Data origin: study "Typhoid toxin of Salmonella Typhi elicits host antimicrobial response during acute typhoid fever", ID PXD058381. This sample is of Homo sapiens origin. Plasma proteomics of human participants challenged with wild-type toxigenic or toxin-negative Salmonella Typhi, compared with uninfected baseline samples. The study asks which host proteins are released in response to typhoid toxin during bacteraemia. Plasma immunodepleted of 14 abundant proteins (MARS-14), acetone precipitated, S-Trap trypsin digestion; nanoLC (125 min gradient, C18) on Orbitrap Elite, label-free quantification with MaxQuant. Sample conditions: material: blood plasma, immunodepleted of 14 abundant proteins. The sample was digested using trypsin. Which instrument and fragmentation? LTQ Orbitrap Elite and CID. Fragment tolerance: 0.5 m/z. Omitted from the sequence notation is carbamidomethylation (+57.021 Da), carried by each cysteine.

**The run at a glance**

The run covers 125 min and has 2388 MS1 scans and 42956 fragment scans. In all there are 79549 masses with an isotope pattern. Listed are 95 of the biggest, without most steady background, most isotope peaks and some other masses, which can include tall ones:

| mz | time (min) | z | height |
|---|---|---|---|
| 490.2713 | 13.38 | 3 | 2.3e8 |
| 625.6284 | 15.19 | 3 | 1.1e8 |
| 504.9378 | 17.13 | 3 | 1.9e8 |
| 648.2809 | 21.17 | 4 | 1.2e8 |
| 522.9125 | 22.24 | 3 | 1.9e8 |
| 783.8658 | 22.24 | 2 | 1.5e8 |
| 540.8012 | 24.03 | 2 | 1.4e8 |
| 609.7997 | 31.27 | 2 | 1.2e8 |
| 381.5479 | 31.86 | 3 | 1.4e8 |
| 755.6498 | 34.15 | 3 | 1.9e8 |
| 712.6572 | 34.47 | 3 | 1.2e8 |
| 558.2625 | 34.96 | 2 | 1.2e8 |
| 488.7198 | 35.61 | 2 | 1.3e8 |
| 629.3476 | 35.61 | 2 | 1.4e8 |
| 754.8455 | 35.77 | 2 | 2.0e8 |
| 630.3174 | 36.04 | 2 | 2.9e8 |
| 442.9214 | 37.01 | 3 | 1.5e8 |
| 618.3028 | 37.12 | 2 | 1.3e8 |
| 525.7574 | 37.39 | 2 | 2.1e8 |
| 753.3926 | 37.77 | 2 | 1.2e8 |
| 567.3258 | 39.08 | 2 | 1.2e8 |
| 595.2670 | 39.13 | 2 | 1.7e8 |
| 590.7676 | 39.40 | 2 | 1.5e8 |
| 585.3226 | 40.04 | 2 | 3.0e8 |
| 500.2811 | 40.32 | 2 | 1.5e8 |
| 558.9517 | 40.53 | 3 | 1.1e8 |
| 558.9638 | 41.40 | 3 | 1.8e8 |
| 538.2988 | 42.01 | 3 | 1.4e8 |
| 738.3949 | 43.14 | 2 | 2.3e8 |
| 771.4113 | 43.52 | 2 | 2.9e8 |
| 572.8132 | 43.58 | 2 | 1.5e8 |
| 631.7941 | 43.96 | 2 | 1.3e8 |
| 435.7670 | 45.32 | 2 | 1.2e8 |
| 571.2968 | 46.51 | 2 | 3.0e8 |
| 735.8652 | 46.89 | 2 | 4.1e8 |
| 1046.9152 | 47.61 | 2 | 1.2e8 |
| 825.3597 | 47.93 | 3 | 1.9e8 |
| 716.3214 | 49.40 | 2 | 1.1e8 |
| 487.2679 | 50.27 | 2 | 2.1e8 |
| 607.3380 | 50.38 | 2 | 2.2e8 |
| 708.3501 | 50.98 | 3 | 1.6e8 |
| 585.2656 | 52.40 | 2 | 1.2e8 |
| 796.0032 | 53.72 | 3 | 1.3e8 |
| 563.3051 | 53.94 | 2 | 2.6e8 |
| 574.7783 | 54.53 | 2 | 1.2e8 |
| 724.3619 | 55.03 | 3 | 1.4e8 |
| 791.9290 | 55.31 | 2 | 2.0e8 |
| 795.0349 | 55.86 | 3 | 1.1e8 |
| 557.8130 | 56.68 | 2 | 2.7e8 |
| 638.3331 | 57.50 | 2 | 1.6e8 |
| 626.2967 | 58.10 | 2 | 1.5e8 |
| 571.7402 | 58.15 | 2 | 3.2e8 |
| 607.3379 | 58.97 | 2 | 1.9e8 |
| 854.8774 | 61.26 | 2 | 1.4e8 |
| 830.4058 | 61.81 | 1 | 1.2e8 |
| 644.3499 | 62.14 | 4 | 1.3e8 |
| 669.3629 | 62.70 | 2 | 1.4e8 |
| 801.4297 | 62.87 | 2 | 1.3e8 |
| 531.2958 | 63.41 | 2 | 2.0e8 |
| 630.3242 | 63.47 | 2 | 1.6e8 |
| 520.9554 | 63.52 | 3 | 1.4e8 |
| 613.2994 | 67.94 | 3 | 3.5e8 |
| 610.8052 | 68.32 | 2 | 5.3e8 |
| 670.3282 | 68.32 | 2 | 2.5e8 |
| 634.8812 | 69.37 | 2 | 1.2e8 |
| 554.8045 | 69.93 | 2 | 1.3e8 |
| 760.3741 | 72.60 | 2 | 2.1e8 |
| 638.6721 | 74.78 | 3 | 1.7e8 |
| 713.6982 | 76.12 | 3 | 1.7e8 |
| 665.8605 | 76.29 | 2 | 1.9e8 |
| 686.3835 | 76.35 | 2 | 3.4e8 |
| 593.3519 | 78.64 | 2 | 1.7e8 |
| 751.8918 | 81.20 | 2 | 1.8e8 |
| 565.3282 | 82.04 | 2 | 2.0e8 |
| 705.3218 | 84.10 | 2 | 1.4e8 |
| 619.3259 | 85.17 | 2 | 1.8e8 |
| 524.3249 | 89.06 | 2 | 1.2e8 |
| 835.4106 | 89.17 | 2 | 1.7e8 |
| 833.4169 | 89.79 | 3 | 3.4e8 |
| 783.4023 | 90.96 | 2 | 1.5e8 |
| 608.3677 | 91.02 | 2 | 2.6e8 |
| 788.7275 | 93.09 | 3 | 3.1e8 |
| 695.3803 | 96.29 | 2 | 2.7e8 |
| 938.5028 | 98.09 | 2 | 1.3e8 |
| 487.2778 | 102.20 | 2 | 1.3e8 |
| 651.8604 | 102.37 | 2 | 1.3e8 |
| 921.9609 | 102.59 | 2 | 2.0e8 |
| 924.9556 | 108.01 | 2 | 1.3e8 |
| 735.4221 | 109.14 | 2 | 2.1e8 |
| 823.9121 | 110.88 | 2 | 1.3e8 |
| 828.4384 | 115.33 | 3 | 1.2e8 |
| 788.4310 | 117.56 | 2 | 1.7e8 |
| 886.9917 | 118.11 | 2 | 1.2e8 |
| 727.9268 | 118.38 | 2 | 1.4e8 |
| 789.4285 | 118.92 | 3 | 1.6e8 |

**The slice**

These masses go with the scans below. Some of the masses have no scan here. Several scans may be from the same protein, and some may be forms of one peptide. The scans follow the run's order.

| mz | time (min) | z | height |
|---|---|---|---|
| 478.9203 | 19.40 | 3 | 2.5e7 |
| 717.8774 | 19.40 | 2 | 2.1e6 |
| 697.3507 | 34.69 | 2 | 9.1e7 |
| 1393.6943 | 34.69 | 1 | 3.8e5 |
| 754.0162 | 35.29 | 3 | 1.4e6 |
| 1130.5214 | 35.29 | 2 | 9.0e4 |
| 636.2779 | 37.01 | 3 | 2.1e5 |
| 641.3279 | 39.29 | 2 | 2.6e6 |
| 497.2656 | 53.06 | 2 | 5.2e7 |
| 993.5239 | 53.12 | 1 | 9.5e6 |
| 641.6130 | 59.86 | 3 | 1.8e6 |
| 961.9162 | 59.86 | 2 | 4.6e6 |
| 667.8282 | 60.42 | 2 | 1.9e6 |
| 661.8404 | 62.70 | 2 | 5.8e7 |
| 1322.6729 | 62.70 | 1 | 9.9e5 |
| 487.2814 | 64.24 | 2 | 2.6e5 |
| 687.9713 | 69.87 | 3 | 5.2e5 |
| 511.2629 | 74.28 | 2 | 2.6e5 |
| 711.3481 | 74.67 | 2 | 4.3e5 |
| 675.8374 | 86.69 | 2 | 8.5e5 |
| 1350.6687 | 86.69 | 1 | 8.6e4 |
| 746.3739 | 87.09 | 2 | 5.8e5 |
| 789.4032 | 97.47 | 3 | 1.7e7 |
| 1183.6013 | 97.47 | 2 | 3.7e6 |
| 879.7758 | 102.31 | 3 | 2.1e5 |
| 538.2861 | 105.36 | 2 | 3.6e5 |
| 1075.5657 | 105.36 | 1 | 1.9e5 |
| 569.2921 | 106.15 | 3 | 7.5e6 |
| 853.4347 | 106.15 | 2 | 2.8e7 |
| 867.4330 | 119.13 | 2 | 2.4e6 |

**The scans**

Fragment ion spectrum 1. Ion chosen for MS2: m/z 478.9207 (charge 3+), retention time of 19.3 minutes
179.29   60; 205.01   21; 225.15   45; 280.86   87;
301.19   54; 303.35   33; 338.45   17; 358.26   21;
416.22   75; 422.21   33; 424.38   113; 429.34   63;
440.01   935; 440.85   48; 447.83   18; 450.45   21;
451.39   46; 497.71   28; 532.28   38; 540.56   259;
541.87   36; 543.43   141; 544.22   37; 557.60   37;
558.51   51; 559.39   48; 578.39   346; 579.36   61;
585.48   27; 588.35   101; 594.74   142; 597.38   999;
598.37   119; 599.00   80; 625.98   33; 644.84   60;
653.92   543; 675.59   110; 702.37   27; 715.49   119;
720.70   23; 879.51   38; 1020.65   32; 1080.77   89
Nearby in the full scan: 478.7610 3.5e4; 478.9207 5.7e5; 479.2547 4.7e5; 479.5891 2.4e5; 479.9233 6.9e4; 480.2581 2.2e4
Candidate: KIISDYHQQFR (near certain)
Source protein: Apolipoprotein B-100 (APOB, P04114)
Peak assignments: 358.26 y5^2; 424.38 b4-H2O; 429.34 b7^2; 440.01 y6^2; 450.45 y3; 540.56 y8^2 or b5-NH3; 578.39 y4; 579.36 y4 13C; 588.35 y9-H2O^2; 597.38 y9^2; 653.92 y10^2; 715.49 y5; 1080.77 y8

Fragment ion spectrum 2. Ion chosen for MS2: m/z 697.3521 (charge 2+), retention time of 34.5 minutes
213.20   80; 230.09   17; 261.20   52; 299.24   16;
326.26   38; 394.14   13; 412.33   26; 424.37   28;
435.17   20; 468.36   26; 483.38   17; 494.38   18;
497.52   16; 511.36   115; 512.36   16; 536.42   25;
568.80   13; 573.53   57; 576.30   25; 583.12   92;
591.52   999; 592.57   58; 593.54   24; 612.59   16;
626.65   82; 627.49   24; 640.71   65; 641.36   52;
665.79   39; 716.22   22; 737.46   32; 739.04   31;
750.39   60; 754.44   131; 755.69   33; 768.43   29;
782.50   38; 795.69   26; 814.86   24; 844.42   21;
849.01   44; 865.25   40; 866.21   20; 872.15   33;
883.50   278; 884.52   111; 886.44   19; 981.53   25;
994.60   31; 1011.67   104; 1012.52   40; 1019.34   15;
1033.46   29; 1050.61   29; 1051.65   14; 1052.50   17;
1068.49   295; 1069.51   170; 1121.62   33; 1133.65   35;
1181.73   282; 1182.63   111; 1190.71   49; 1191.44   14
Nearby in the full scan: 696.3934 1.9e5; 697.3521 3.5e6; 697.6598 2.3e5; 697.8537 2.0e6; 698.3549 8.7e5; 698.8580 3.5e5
Candidate: IVLGQEQDSYGGK (near certain)
Source protein: Serum amyloid P-component (APCS, P02743)
Peak assignments: 213.20 b2; 261.20 y3; 326.26 b3; 424.37 y4; 511.36 y5 or b5; 591.52 y11^2; 626.65 y6; 627.49 y6 13C; 737.46 y7-NH3; 750.39 b7-H2O; 754.44 y7; 768.43 b7; 883.50 y8 or b8; 994.60 y9-NH3; 1011.67 y9; 1012.52 y9 13C; 1050.61 y10-H2O; 1068.49 y10; 1069.51 y10 13C; 1133.65 b10; 1181.73 y11; 1182.63 y11 13C; 1190.71 b11

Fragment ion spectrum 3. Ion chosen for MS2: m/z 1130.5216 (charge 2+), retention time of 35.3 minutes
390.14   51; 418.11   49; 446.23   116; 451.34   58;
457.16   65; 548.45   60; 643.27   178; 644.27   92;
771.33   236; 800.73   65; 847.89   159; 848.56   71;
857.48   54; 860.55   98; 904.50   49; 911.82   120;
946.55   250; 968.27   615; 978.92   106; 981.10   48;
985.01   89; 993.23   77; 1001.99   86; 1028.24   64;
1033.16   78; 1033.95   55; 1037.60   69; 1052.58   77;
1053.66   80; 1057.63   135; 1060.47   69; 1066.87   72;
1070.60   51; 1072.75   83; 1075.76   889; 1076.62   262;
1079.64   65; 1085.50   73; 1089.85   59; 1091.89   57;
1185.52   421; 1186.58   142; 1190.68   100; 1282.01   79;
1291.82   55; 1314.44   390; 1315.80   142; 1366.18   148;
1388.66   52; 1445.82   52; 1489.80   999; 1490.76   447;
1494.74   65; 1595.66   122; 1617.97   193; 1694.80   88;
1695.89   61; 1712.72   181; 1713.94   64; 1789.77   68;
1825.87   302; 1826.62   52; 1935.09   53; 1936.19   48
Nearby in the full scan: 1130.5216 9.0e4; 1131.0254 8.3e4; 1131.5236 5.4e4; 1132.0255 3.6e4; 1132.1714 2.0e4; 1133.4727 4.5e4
Candidate: [Formyl]-CHPGYKPTTDEPTTVICQK (very likely)
Source protein: C4b-binding protein alpha chain (C4BPA, P04003)
Peak assignments: 418.11 y3-NH3; 548.45 y4; 643.27 b5; 644.27 b5 13C; 771.33 b6; 847.89 b15-H2O^2; 946.55 y8; 968.27 y17^2; 1052.58 b9-H2O; 1057.63 b18^2 or y9-H2O; 1070.60 b9; 1075.76 y9; 1076.62 y9 13C; 1185.52 b10; 1186.58 b10 13C; 1190.68 y10; 1314.44 b11; 1489.80 y13; 1490.76 y13 13C; 1494.74 b13-H2O; 1595.66 b14-H2O; 1617.97 y14; 1694.80 b15-H2O; 1712.72 b15; 1825.87 b16; 1935.09 y17; 1936.19 y17 13C

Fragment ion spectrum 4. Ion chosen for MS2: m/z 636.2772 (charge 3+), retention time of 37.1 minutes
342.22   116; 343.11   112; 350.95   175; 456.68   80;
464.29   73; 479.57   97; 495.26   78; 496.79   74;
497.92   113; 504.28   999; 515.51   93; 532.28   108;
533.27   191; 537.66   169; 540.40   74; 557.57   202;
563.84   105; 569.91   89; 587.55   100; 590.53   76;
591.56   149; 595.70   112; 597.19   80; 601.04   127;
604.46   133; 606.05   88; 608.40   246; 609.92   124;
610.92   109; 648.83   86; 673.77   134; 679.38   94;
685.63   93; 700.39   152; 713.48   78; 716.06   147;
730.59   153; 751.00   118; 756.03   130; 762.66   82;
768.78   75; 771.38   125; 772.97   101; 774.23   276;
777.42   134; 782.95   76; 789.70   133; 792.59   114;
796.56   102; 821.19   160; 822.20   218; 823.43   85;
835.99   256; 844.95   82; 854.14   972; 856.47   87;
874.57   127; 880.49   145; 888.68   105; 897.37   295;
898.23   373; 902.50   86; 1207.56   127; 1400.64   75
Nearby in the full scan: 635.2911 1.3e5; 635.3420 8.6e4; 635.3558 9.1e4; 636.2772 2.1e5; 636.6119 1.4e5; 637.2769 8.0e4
Candidate: LSCSYS[Formyl]HWSAPAPQCK (likely); or LSCSYSHWS[Formyl]APAPQCK (long shot); or LSCS[Formyl]YSHWSAPAPQCK (long shot)
These differ only in where the modification sits.
Source protein: C4b-binding protein alpha chain (C4BPA, P04003)
Peak assignments (first sequence): 350.95 y6^2; 532.28 y4; 569.91 y14^3; 591.56 y10^2; 604.46 b10^2; 648.83 y11^2; 679.38 b12-H2O^2; 700.39 y6; 730.59 y12^2; 771.38 y7; 774.23 y13^2; 854.14 y14^2; 897.37 y15^2; 1207.56 b10

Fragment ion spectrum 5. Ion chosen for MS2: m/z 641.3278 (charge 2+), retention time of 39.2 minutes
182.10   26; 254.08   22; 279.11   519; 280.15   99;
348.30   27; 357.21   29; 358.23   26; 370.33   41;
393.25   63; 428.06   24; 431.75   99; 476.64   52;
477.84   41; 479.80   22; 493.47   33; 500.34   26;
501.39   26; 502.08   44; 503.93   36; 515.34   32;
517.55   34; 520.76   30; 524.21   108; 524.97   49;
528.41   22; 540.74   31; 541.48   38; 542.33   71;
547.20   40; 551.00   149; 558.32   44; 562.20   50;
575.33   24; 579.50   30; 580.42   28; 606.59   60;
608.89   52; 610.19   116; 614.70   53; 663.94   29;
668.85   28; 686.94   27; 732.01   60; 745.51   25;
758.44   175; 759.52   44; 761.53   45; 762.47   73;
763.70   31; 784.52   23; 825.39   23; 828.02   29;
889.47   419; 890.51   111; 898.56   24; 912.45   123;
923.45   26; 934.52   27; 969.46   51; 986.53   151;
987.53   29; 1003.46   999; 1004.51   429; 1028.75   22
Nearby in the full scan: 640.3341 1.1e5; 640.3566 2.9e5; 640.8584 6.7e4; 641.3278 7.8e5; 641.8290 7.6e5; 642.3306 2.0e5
Candidate: KLQSTTVMNPY (near certain)
Source protein: Apolipoprotein B-100 (APOB, P04114)
Peak assignments: 182.10 y1; 279.11 y2; 370.33 b3; 393.25 y3; 524.21 y4; 551.00 b10^2; 558.32 b5; 758.44 b7; 759.52 b7 13C; 825.39 y7; 889.47 b8; 890.51 b8 13C; 912.45 y8; 986.53 b9-NH3; 987.53 b9-NH3 13C; 1003.46 b9; 1004.51 b9 13C

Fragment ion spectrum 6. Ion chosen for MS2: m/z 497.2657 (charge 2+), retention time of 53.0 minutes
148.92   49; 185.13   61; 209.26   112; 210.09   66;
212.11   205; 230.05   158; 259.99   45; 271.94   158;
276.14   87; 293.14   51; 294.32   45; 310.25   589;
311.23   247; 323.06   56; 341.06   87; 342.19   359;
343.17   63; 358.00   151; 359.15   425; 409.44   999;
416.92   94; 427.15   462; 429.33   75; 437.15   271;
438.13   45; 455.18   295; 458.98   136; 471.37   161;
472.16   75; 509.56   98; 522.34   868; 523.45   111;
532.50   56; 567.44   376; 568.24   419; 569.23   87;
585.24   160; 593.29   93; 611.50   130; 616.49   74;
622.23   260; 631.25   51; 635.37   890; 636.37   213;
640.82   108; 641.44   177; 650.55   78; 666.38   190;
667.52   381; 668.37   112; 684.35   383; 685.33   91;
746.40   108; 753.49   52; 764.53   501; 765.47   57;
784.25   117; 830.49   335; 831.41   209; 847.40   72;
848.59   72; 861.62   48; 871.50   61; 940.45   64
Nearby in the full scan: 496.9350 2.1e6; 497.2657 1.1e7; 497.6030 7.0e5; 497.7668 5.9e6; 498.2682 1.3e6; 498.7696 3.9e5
Candidate: DNELLVYK (near certain)
Source protein: Serum amyloid P-component (APCS, P02743)
Peak assignments: 212.11 b2-H2O; 230.05 b2; 293.14 y2-NH3; 310.25 y2; 341.06 b3-H2O; 342.19 b3-NH3; 359.15 b3; 409.44 y3; 455.18 b4-NH3; 522.34 y4; 523.45 y4 13C; 585.24 b5; 635.37 y5; 636.37 y5 13C; 666.38 b6-H2O; 684.35 b6; 685.33 b6 13C; 746.40 y6-H2O; 764.53 y6; 765.47 y6 13C; 847.40 b7; 861.62 y7-NH3

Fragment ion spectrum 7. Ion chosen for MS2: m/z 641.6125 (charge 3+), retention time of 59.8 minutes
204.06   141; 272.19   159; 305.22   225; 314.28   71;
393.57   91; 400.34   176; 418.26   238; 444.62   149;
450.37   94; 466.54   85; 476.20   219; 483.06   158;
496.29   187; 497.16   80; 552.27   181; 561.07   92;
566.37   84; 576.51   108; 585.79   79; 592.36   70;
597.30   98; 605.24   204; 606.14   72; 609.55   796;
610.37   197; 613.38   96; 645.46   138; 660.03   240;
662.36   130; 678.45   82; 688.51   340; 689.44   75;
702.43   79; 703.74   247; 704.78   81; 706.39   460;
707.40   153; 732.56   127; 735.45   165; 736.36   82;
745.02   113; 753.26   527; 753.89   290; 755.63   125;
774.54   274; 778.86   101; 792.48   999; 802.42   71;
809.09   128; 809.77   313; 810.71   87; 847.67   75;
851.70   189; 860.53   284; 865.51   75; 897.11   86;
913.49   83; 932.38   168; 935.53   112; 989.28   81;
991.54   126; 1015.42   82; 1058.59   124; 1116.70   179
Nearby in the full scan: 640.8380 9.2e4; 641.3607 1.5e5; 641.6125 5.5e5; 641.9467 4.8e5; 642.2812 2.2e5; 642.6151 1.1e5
Candidate: CEWETPEGCEQVLTGK (near certain)
Source protein: C4b-binding protein alpha chain (C4BPA, P04003)
Peak assignments: 204.06 y2; 305.22 y3; 314.28 y6-H2O^2; 400.34 y4-H2O; 418.26 y4; 476.20 b3; 496.29 y9^2; 561.07 y10^2; 566.37 b9-H2O^2; 605.24 b4; 606.14 b4 13C; 609.55 y11^2; 645.46 y6; 660.03 y12^2; 703.74 b11^2; 706.39 b5; 707.40 b5 13C; 753.26 b12^2; 774.54 y7; 809.77 b13^2; 860.53 b14^2; 932.38 b7; 991.54 y9

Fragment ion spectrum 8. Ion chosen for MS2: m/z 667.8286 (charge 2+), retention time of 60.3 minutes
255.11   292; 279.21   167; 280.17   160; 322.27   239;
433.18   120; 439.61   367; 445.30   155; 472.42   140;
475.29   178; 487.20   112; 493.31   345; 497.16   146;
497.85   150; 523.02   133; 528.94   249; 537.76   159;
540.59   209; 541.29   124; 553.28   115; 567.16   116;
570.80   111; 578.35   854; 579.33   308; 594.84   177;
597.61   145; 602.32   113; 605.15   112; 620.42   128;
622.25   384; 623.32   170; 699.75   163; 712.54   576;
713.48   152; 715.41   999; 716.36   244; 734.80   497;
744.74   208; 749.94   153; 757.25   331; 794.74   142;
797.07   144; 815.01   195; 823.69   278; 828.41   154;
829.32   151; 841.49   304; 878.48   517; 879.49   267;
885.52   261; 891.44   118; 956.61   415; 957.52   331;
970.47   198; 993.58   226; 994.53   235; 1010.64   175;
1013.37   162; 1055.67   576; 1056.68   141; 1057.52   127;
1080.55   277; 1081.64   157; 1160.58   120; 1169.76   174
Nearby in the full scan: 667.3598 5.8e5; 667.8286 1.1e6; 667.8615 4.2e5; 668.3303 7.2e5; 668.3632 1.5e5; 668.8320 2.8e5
Against scan 1, the neutral mass is about 100.10 Da lighter. Shared peaks include that scan's y4, y5, y6^2 and y8.
Candidate: [Formyl]-IISDYHQQFR (very likely)
Source protein: Apolipoprotein B-100 (APOB, P04114)
Peak assignments: 255.11 b2; 322.27 y2; 439.61 y6^2; 578.35 y4; 579.33 y4 13C; 602.32 b5-H2O; 620.42 b5; 715.41 y5; 716.36 y5 13C; 757.25 b6; 878.48 y6; 879.49 y6 13C; 885.52 b7; 993.58 y7; 1080.55 y8; 1081.64 y8 13C; 1160.58 b9

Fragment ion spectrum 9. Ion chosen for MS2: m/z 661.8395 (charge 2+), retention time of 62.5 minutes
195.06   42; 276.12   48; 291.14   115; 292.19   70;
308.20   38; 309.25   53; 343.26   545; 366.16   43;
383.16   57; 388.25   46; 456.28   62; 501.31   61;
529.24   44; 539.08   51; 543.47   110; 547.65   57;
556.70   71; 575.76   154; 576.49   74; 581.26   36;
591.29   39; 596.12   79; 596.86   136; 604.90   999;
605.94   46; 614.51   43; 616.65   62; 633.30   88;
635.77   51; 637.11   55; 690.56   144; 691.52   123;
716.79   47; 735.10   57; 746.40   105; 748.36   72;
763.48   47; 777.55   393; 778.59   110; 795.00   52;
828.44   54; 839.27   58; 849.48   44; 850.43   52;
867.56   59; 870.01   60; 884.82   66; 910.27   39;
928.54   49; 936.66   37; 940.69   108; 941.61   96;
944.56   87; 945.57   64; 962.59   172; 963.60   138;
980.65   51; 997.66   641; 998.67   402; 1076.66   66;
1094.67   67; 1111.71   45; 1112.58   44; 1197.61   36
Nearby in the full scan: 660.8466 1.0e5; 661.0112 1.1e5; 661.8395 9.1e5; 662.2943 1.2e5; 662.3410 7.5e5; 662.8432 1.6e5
Candidate: NPNGYSFSIPVK (near certain)
Source protein: Apolipoprotein B-100 (APOB, P04114)
Peak assignments: 308.20 b3-H2O; 309.25 b3-NH3; 343.26 y3; 366.16 b4-NH3; 383.16 b4; 456.28 y4; 529.24 b5-NH3; 543.47 y5; 604.90 y11^2; 633.30 b6; 690.56 y6; 763.48 b7-NH3; 777.55 y7; 778.59 y7 13C; 849.48 b8-H2O; 850.43 b8-NH3; 867.56 b8; 940.69 y8; 962.59 b9-H2O; 997.66 y9; 998.67 y9 13C; 1094.67 y10-NH3; 1111.71 y10

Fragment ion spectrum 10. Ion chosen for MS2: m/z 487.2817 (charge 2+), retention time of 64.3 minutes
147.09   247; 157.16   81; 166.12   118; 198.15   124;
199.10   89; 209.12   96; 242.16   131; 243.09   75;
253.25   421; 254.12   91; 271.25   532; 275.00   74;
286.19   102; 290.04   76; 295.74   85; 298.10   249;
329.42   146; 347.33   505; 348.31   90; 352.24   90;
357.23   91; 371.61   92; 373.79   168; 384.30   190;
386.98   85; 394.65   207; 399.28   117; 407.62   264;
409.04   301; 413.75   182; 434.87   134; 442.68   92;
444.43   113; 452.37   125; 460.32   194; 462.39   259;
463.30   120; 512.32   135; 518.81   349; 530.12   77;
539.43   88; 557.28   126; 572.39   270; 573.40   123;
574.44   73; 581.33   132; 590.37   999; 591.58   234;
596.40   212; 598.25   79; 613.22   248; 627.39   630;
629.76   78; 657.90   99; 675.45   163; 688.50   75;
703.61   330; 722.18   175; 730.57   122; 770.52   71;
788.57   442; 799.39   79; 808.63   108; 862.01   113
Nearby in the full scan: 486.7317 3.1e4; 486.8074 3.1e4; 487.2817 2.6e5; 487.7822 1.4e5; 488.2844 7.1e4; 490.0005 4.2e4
Candidate: [Formyl]-ELLKDLSK (very likely)
Source protein: Apolipoprotein B-100 (APOB, P04114)
Peak assignments: 147.09 y1; 253.25 b2-H2O; 271.25 b2; 295.74 y5^2; 347.33 y3; 384.30 b3; 409.04 y7^2; 462.39 y4; 512.32 b4; 572.39 y5-H2O; 590.37 y5; 627.39 b5; 703.61 y6

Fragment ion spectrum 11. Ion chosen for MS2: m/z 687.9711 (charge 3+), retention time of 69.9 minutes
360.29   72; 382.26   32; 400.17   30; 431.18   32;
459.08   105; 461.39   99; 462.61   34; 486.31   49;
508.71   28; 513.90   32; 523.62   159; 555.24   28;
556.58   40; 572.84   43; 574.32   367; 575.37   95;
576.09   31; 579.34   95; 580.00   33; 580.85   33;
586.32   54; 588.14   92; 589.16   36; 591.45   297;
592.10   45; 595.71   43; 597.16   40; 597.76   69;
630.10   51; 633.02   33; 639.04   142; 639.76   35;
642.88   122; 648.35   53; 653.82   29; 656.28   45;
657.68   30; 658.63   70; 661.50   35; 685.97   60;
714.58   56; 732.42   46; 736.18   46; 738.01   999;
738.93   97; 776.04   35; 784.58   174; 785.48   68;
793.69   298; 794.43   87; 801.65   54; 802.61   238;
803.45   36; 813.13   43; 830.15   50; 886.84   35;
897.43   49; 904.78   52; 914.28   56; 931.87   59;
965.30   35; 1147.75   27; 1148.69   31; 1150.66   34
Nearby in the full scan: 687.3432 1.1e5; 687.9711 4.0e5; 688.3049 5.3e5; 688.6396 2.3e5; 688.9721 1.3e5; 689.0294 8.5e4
Candidate: not identified

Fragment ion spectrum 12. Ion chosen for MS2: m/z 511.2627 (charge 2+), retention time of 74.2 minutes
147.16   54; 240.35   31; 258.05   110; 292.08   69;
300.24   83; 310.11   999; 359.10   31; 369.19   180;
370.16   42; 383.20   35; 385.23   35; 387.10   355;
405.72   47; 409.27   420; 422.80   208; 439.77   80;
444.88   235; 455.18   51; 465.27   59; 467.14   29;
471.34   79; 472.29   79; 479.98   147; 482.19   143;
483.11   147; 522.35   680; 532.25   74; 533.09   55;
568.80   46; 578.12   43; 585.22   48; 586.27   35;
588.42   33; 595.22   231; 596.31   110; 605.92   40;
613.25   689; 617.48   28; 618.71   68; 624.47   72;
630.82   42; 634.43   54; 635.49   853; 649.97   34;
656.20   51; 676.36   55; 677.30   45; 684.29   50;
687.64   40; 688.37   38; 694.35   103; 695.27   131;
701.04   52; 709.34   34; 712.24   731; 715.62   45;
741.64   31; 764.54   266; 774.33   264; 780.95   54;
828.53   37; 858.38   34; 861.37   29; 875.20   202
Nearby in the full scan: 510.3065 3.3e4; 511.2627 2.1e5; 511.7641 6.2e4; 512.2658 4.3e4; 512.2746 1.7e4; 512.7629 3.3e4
Relative to scan 6, the neutral mass is about 27.99 Da heavier. Recurring here: scan 6's y2, y3, y4, y5 and y6. Moved by the same mass: that scan's b2 to 258.05, b3 to 387.10, b5 to 613.25, b6 to 712.24.
Candidate: [Formyl]-DNELLVYK (likely)
Source protein: Serum amyloid P-component (APCS, P02743), if the peptide is right
Peak assignments: 147.16 y1; 258.05 b2; 310.11 y2; 359.10 a3; 369.19 b3-H2O; 387.10 b3; 409.27 y3; 439.77 y7^2; 482.19 b4-H2O; 483.11 b4-NH3; 522.35 y4; 585.22 a5; 595.22 b5-H2O; 596.31 b5-H2O 13C; 613.25 b5; 635.49 y5; 694.35 b6-H2O; 695.27 b6-NH3; 712.24 b6; 764.54 y6; 858.38 b7-NH3

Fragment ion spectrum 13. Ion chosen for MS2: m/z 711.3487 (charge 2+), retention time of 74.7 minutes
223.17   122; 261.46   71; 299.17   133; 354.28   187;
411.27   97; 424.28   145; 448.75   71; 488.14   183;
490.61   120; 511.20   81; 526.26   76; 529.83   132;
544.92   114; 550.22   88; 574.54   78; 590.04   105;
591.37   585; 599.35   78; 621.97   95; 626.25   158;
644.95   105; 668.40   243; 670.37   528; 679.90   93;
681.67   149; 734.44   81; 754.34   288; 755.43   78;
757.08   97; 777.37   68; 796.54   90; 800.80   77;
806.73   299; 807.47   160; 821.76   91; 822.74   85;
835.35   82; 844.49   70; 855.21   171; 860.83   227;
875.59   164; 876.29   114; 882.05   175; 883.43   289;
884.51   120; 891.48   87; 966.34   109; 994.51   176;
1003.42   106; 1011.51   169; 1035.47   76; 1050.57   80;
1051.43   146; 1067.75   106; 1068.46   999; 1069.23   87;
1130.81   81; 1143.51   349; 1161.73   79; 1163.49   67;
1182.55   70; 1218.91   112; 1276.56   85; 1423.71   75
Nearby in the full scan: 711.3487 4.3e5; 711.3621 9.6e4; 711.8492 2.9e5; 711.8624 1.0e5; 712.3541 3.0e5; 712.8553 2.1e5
Relative to scan 2, this peptide measures about 27.99 Da heavier. Shared peaks include that scan's y4, y6, y7, y9, y10 and y11^2. Moved by the same mass: that scan's b3 to 354.28, b7 to 796.54, b10 to 1161.73.
Candidate: [Formyl]-IVLGQEQDSYGGK (very likely)
Source protein: Serum amyloid P-component (APCS, P02743)
Peak assignments: 223.17 b2-H2O; 354.28 b3; 411.27 b4; 424.28 y4; 511.20 y5; 591.37 y11^2; 626.25 y6; 668.40 b6; 754.34 y7; 755.43 y7 13C; 796.54 b7; 883.43 y8; 884.51 y8 13C; 1011.51 y9; 1051.43 y10-NH3; 1068.46 y10; 1143.51 b10-H2O; 1161.73 b10; 1163.49 y11-H2O

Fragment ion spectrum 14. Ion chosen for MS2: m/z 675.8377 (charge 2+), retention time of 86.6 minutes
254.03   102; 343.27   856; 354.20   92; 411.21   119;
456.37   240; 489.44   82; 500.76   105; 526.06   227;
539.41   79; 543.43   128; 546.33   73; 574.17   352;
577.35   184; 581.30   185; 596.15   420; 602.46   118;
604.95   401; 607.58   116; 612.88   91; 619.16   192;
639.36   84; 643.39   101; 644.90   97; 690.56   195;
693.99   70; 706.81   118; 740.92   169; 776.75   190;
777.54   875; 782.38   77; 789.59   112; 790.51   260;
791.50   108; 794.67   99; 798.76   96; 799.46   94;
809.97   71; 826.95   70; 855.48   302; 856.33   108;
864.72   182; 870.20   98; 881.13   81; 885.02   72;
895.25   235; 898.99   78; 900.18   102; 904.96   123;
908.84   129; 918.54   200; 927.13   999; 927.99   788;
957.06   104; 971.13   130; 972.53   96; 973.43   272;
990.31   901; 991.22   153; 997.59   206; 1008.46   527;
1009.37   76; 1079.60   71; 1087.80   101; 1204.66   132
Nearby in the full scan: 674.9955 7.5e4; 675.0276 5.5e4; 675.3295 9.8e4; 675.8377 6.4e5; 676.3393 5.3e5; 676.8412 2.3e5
Against scan 9, the neutral mass is about 28.00 Da heavier. Recurring here: scan 9's y3, y4, y5, y6, y7, y9 and y11^2. Shifted by that mass: scan 9's b4 to 411.21.
Candidate: [Formyl]-NPNGYSFSIPVK (very likely)
Source protein: Apolipoprotein B-100 (APOB, P04114)
Peak assignments: 343.27 y3; 354.20 b3; 411.21 b4; 456.37 y4; 543.43 y5; 546.33 a5; 574.17 b5; 604.95 y11^2; 690.56 y6; 777.54 y7; 997.59 y9; 1008.46 b9; 1009.37 b9 13C; 1204.66 b11

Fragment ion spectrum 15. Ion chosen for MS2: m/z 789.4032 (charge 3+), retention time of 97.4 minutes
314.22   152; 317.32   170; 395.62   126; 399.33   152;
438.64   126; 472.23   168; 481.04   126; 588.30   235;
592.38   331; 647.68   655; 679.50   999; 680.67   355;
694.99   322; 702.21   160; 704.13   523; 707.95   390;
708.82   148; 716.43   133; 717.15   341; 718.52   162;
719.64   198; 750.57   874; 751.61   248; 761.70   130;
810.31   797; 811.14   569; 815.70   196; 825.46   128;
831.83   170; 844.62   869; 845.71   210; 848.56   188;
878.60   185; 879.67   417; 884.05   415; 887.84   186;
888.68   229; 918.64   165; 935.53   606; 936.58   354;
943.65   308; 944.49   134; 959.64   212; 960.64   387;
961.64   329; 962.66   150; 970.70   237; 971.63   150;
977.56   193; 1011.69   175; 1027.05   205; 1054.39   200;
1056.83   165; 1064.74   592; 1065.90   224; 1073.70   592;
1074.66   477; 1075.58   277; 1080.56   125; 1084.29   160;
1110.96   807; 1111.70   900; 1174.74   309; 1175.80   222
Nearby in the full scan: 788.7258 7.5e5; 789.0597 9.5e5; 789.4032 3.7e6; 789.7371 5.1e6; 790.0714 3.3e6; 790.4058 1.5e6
Candidate: AQNLYQELLTQEGQASFQGLK (near certain)
Source protein: Apolipoprotein B-100 (APOB, P04114)
Peak assignments: 314.22 b3; 317.32 y3; 399.33 a4; 592.38 y5; 647.68 y12^2; 679.50 y6; 680.67 y6 13C; 704.13 y13^2; 716.43 b12^2; 718.52 b6; 750.57 y7; 751.61 y7 13C; 844.62 b15^2; 878.60 y8; 935.53 y9; 936.58 y9 13C; 960.64 b8; 970.70 y17^2; 1027.05 y18^2; 1054.39 b19^2; 1064.74 y10; 1065.90 y10 13C; 1073.70 b9; 1074.66 b9 13C; 1084.29 y19^2; 1110.96 b20^2; 1174.74 b10; 1175.80 b10 13C

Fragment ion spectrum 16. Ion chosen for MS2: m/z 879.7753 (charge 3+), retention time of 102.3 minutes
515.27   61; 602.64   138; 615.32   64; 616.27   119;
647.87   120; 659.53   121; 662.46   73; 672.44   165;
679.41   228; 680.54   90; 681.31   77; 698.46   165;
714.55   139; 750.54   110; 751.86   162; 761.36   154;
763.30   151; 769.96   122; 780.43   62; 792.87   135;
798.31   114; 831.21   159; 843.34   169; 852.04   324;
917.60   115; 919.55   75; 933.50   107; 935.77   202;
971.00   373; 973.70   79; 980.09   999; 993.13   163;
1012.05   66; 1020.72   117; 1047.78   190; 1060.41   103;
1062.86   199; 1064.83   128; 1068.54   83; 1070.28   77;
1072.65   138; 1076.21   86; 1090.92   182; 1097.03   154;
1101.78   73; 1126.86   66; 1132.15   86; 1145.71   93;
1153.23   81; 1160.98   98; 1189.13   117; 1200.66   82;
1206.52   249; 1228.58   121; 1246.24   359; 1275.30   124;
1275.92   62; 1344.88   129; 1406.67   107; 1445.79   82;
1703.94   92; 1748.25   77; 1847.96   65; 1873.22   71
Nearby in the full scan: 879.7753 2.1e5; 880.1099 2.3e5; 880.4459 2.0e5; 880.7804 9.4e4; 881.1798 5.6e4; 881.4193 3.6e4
Relative to scan 15, this peptide measures about 271.12 Da heavier. The peaks in common include that scan's y6, y7 and y10. Shifted by that mass, divided by the ion's charge: scan 15's b9 to 1344.88 (b11 here), b10 to 1445.79 (b12 here), b12^2 to 852.04 (b14^2 here), b15^2 to 980.09 (b17^2 here), b20^2 to 1246.24 (b22^2 here).
Candidate: [Formyl]-DKAQNLYQELLTQEGQASFQGLK (likely)
Source protein: Apolipoprotein B-100 (APOB, P04114), if the peptide is right
Peak assignments: 662.46 y6-NH3; 679.41 y6; 698.46 b6; 714.55 b12-H2O^2; 750.54 y7; 852.04 b14^2; 917.60 y9-H2O; 935.77 y9 or b16-H2O^2; 980.09 b17^2; 1064.83 y10; 1097.03 b19^2; 1101.78 b9-NH3; 1246.24 b22^2; 1275.92 y12-H2O; 1344.88 b11; 1445.79 b12

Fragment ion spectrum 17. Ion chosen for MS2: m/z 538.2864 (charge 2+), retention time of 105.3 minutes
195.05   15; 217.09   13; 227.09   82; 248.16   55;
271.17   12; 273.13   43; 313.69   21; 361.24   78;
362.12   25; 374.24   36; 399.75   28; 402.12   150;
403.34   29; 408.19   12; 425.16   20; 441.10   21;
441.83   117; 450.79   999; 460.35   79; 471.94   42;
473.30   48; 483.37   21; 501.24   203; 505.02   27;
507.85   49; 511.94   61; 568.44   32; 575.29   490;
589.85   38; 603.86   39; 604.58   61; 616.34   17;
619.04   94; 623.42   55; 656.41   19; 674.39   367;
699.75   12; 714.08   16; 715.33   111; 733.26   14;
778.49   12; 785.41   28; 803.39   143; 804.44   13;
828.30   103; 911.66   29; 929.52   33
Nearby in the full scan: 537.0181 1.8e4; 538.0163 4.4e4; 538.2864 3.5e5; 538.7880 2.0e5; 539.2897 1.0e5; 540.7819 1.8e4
Candidate: [Formyl]-FPEVDVLTK (very likely)
Source protein: Apolipoprotein B-100 (APOB, P04114)
Peak assignments: 248.16 y2; 273.13 b2; 361.24 y3; 362.12 y3 13C; 374.24 a3; 402.12 b3; 441.83 y8-H2O^2; 450.79 y8^2; 460.35 y4; 473.30 a4; 501.24 b4; 575.29 y5; 616.34 b5; 656.41 y6-H2O; 674.39 y6; 715.33 b6; 785.41 y7-H2O; 803.39 y7; 804.44 y7 13C; 828.30 b7; 929.52 b8

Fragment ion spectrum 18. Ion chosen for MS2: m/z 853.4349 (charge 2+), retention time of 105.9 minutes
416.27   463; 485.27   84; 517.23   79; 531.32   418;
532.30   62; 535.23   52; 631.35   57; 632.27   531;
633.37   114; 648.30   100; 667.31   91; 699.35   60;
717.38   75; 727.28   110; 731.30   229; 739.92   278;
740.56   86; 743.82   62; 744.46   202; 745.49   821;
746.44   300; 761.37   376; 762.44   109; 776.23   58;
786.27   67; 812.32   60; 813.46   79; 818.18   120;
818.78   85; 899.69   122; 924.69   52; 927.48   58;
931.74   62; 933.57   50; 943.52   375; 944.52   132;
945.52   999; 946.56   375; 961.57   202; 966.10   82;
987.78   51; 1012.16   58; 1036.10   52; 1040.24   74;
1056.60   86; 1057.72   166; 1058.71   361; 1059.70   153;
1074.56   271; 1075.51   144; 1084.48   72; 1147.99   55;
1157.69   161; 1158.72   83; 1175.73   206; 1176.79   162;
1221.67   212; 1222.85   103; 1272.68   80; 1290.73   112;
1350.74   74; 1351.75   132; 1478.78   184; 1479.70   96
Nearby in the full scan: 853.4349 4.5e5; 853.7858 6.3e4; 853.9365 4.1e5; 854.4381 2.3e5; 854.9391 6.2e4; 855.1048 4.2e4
Candidate: NIQEYLSILTDPDGK (near certain)
Source protein: Apolipoprotein B-100 (APOB, P04114)
Peak assignments: 416.27 y4; 485.27 b4; 531.32 y5; 532.30 y5 13C; 631.35 b5-NH3; 632.27 y6; 633.37 y6 13C; 648.30 b5; 739.92 y13^2; 744.46 b6-NH3; 745.49 y7; 746.44 y7 13C; 761.37 b6; 762.44 b6 13C; 927.48 y9-H2O; 933.57 a8; 943.52 b8-H2O; 945.52 y9; 946.56 y9 13C; 961.57 b8; 1056.60 b9-H2O; 1058.71 y10; 1059.70 y10 13C; 1074.56 b9; 1075.51 b9 13C; 1157.69 b10-H2O; 1158.72 b10-H2O 13C; 1175.73 b10; 1176.79 b10 13C; 1221.67 y11; 1222.85 y11 13C; 1272.68 b11-H2O; 1290.73 b11; 1350.74 y12; 1478.78 y13; 1479.70 y13 13C

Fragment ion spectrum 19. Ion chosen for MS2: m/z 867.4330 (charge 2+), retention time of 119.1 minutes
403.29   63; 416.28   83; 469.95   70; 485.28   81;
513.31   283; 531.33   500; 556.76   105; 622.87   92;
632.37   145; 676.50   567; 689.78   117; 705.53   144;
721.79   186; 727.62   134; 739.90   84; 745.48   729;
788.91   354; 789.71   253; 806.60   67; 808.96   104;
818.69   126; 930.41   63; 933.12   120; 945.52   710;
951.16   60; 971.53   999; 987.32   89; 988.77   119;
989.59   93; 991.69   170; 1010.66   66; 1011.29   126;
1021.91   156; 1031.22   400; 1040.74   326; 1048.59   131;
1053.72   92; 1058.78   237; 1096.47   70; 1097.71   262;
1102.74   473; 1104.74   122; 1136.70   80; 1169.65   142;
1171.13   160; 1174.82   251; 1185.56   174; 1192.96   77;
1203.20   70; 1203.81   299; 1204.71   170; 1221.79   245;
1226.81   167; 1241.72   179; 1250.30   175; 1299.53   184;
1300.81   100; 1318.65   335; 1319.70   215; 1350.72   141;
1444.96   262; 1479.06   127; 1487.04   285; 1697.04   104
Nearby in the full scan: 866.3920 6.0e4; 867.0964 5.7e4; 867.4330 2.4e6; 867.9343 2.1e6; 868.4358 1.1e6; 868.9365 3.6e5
Against scan 18, this peptide measures about 28.00 Da heavier. Shared peaks include scan 18's y6, y7, y9, y10, y11, y12, y13 and y13^2. Moved by the same mass: that scan's b4 to 513.31, b5 to 676.50, b9 to 1102.74, b10 to 1203.81, b11 to 1318.65.
Candidate: [Formyl]-NIQEYLSILTDPDGK (very likely)
Source protein: Apolipoprotein B-100 (APOB, P04114)
Peak assignments: 416.28 y4; 485.28 a4; 513.31 b4; 531.33 y5; 632.37 y6; 676.50 b5; 739.90 y13^2; 745.48 y7; 945.52 y9; 971.53 b8-H2O; 1058.78 y10; 1102.74 b9; 1203.81 b10; 1204.71 b10 13C; 1221.79 y11; 1300.81 b11-H2O; 1318.65 b11; 1319.70 b11 13C; 1350.72 y12; 1479.06 y13

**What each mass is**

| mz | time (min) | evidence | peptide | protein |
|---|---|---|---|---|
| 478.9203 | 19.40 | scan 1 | KIISDYHQQFR | APOB |
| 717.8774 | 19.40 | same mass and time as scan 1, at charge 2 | KIISDYHQQFR | APOB |
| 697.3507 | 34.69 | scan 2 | IVLGQEQDSYGGK | APCS |
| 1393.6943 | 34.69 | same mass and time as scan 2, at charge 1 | IVLGQEQDSYGGK | APCS |
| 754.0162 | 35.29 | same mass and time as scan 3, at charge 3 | [Formyl]-CHPGYKPTTDEPTTVICQK | C4BPA |
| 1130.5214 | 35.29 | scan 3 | [Formyl]-CHPGYKPTTDEPTTVICQK | C4BPA |
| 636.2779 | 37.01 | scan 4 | LSCSYS[Formyl]HWSAPAPQCK (site uncertain) | C4BPA |
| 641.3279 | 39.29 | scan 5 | KLQSTTVMNPY | APOB |
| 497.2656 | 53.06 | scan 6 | DNELLVYK | APCS |
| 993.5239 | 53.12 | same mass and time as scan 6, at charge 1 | DNELLVYK | APCS |
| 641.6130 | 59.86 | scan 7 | CEWETPEGCEQVLTGK | C4BPA |
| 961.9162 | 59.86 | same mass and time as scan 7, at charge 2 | CEWETPEGCEQVLTGK | C4BPA |
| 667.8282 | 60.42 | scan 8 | [Formyl]-IISDYHQQFR | APOB |
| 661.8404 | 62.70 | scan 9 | NPNGYSFSIPVK | APOB |
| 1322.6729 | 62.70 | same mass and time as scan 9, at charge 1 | NPNGYSFSIPVK | APOB |
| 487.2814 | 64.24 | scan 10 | [Formyl]-ELLKDLSK | APOB |
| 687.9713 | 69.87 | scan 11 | not assigned | - |
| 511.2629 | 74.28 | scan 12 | [Formyl]-DNELLVYK (uncertain) | APCS, if the peptide is right |
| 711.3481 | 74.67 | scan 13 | [Formyl]-IVLGQEQDSYGGK | APCS |
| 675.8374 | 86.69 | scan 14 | [Formyl]-NPNGYSFSIPVK | APOB |
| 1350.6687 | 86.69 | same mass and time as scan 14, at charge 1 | [Formyl]-NPNGYSFSIPVK | APOB |
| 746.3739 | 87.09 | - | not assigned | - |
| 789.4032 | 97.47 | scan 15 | AQNLYQELLTQEGQASFQGLK | APOB |
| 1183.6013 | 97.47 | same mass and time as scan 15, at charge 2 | AQNLYQELLTQEGQASFQGLK | APOB |
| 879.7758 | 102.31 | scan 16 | [Formyl]-DKAQNLYQELLTQEGQASFQGLK (uncertain) | APOB, if the peptide is right |
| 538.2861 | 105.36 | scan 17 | [Formyl]-FPEVDVLTK | APOB |
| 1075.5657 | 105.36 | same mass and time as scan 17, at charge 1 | [Formyl]-FPEVDVLTK | APOB |
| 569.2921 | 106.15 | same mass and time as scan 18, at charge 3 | NIQEYLSILTDPDGK | APOB |
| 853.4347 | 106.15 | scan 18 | NIQEYLSILTDPDGK | APOB |
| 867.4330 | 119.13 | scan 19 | [Formyl]-NIQEYLSILTDPDGK | APOB |

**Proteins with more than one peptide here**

- Scans 1, 5, 8, 9, 10, 14, 15, 17, 18 and 19: 8 peptides of Apolipoprotein B-100 (APOB, P04114). These scans cover residues 3713-3724, 3791-3799, 4148-4168, 4271-4278, 4447-4461, 4486-4496 and 4541-4551 of its 4563 residues. Scan 16 may belong here too.
- Scans 2, 6 and 13: 2 peptides of Serum amyloid P-component (APCS, P02743). These scans cover residues 77-84 and 150-162 of its 223 residues. Scan 12 may belong here too.
- Scans 3, 4 and 7: 3 peptides of C4b-binding protein alpha chain (C4BPA, P04003). These scans cover residues 332-350, 466-481 and 538-553 of its 597 residues.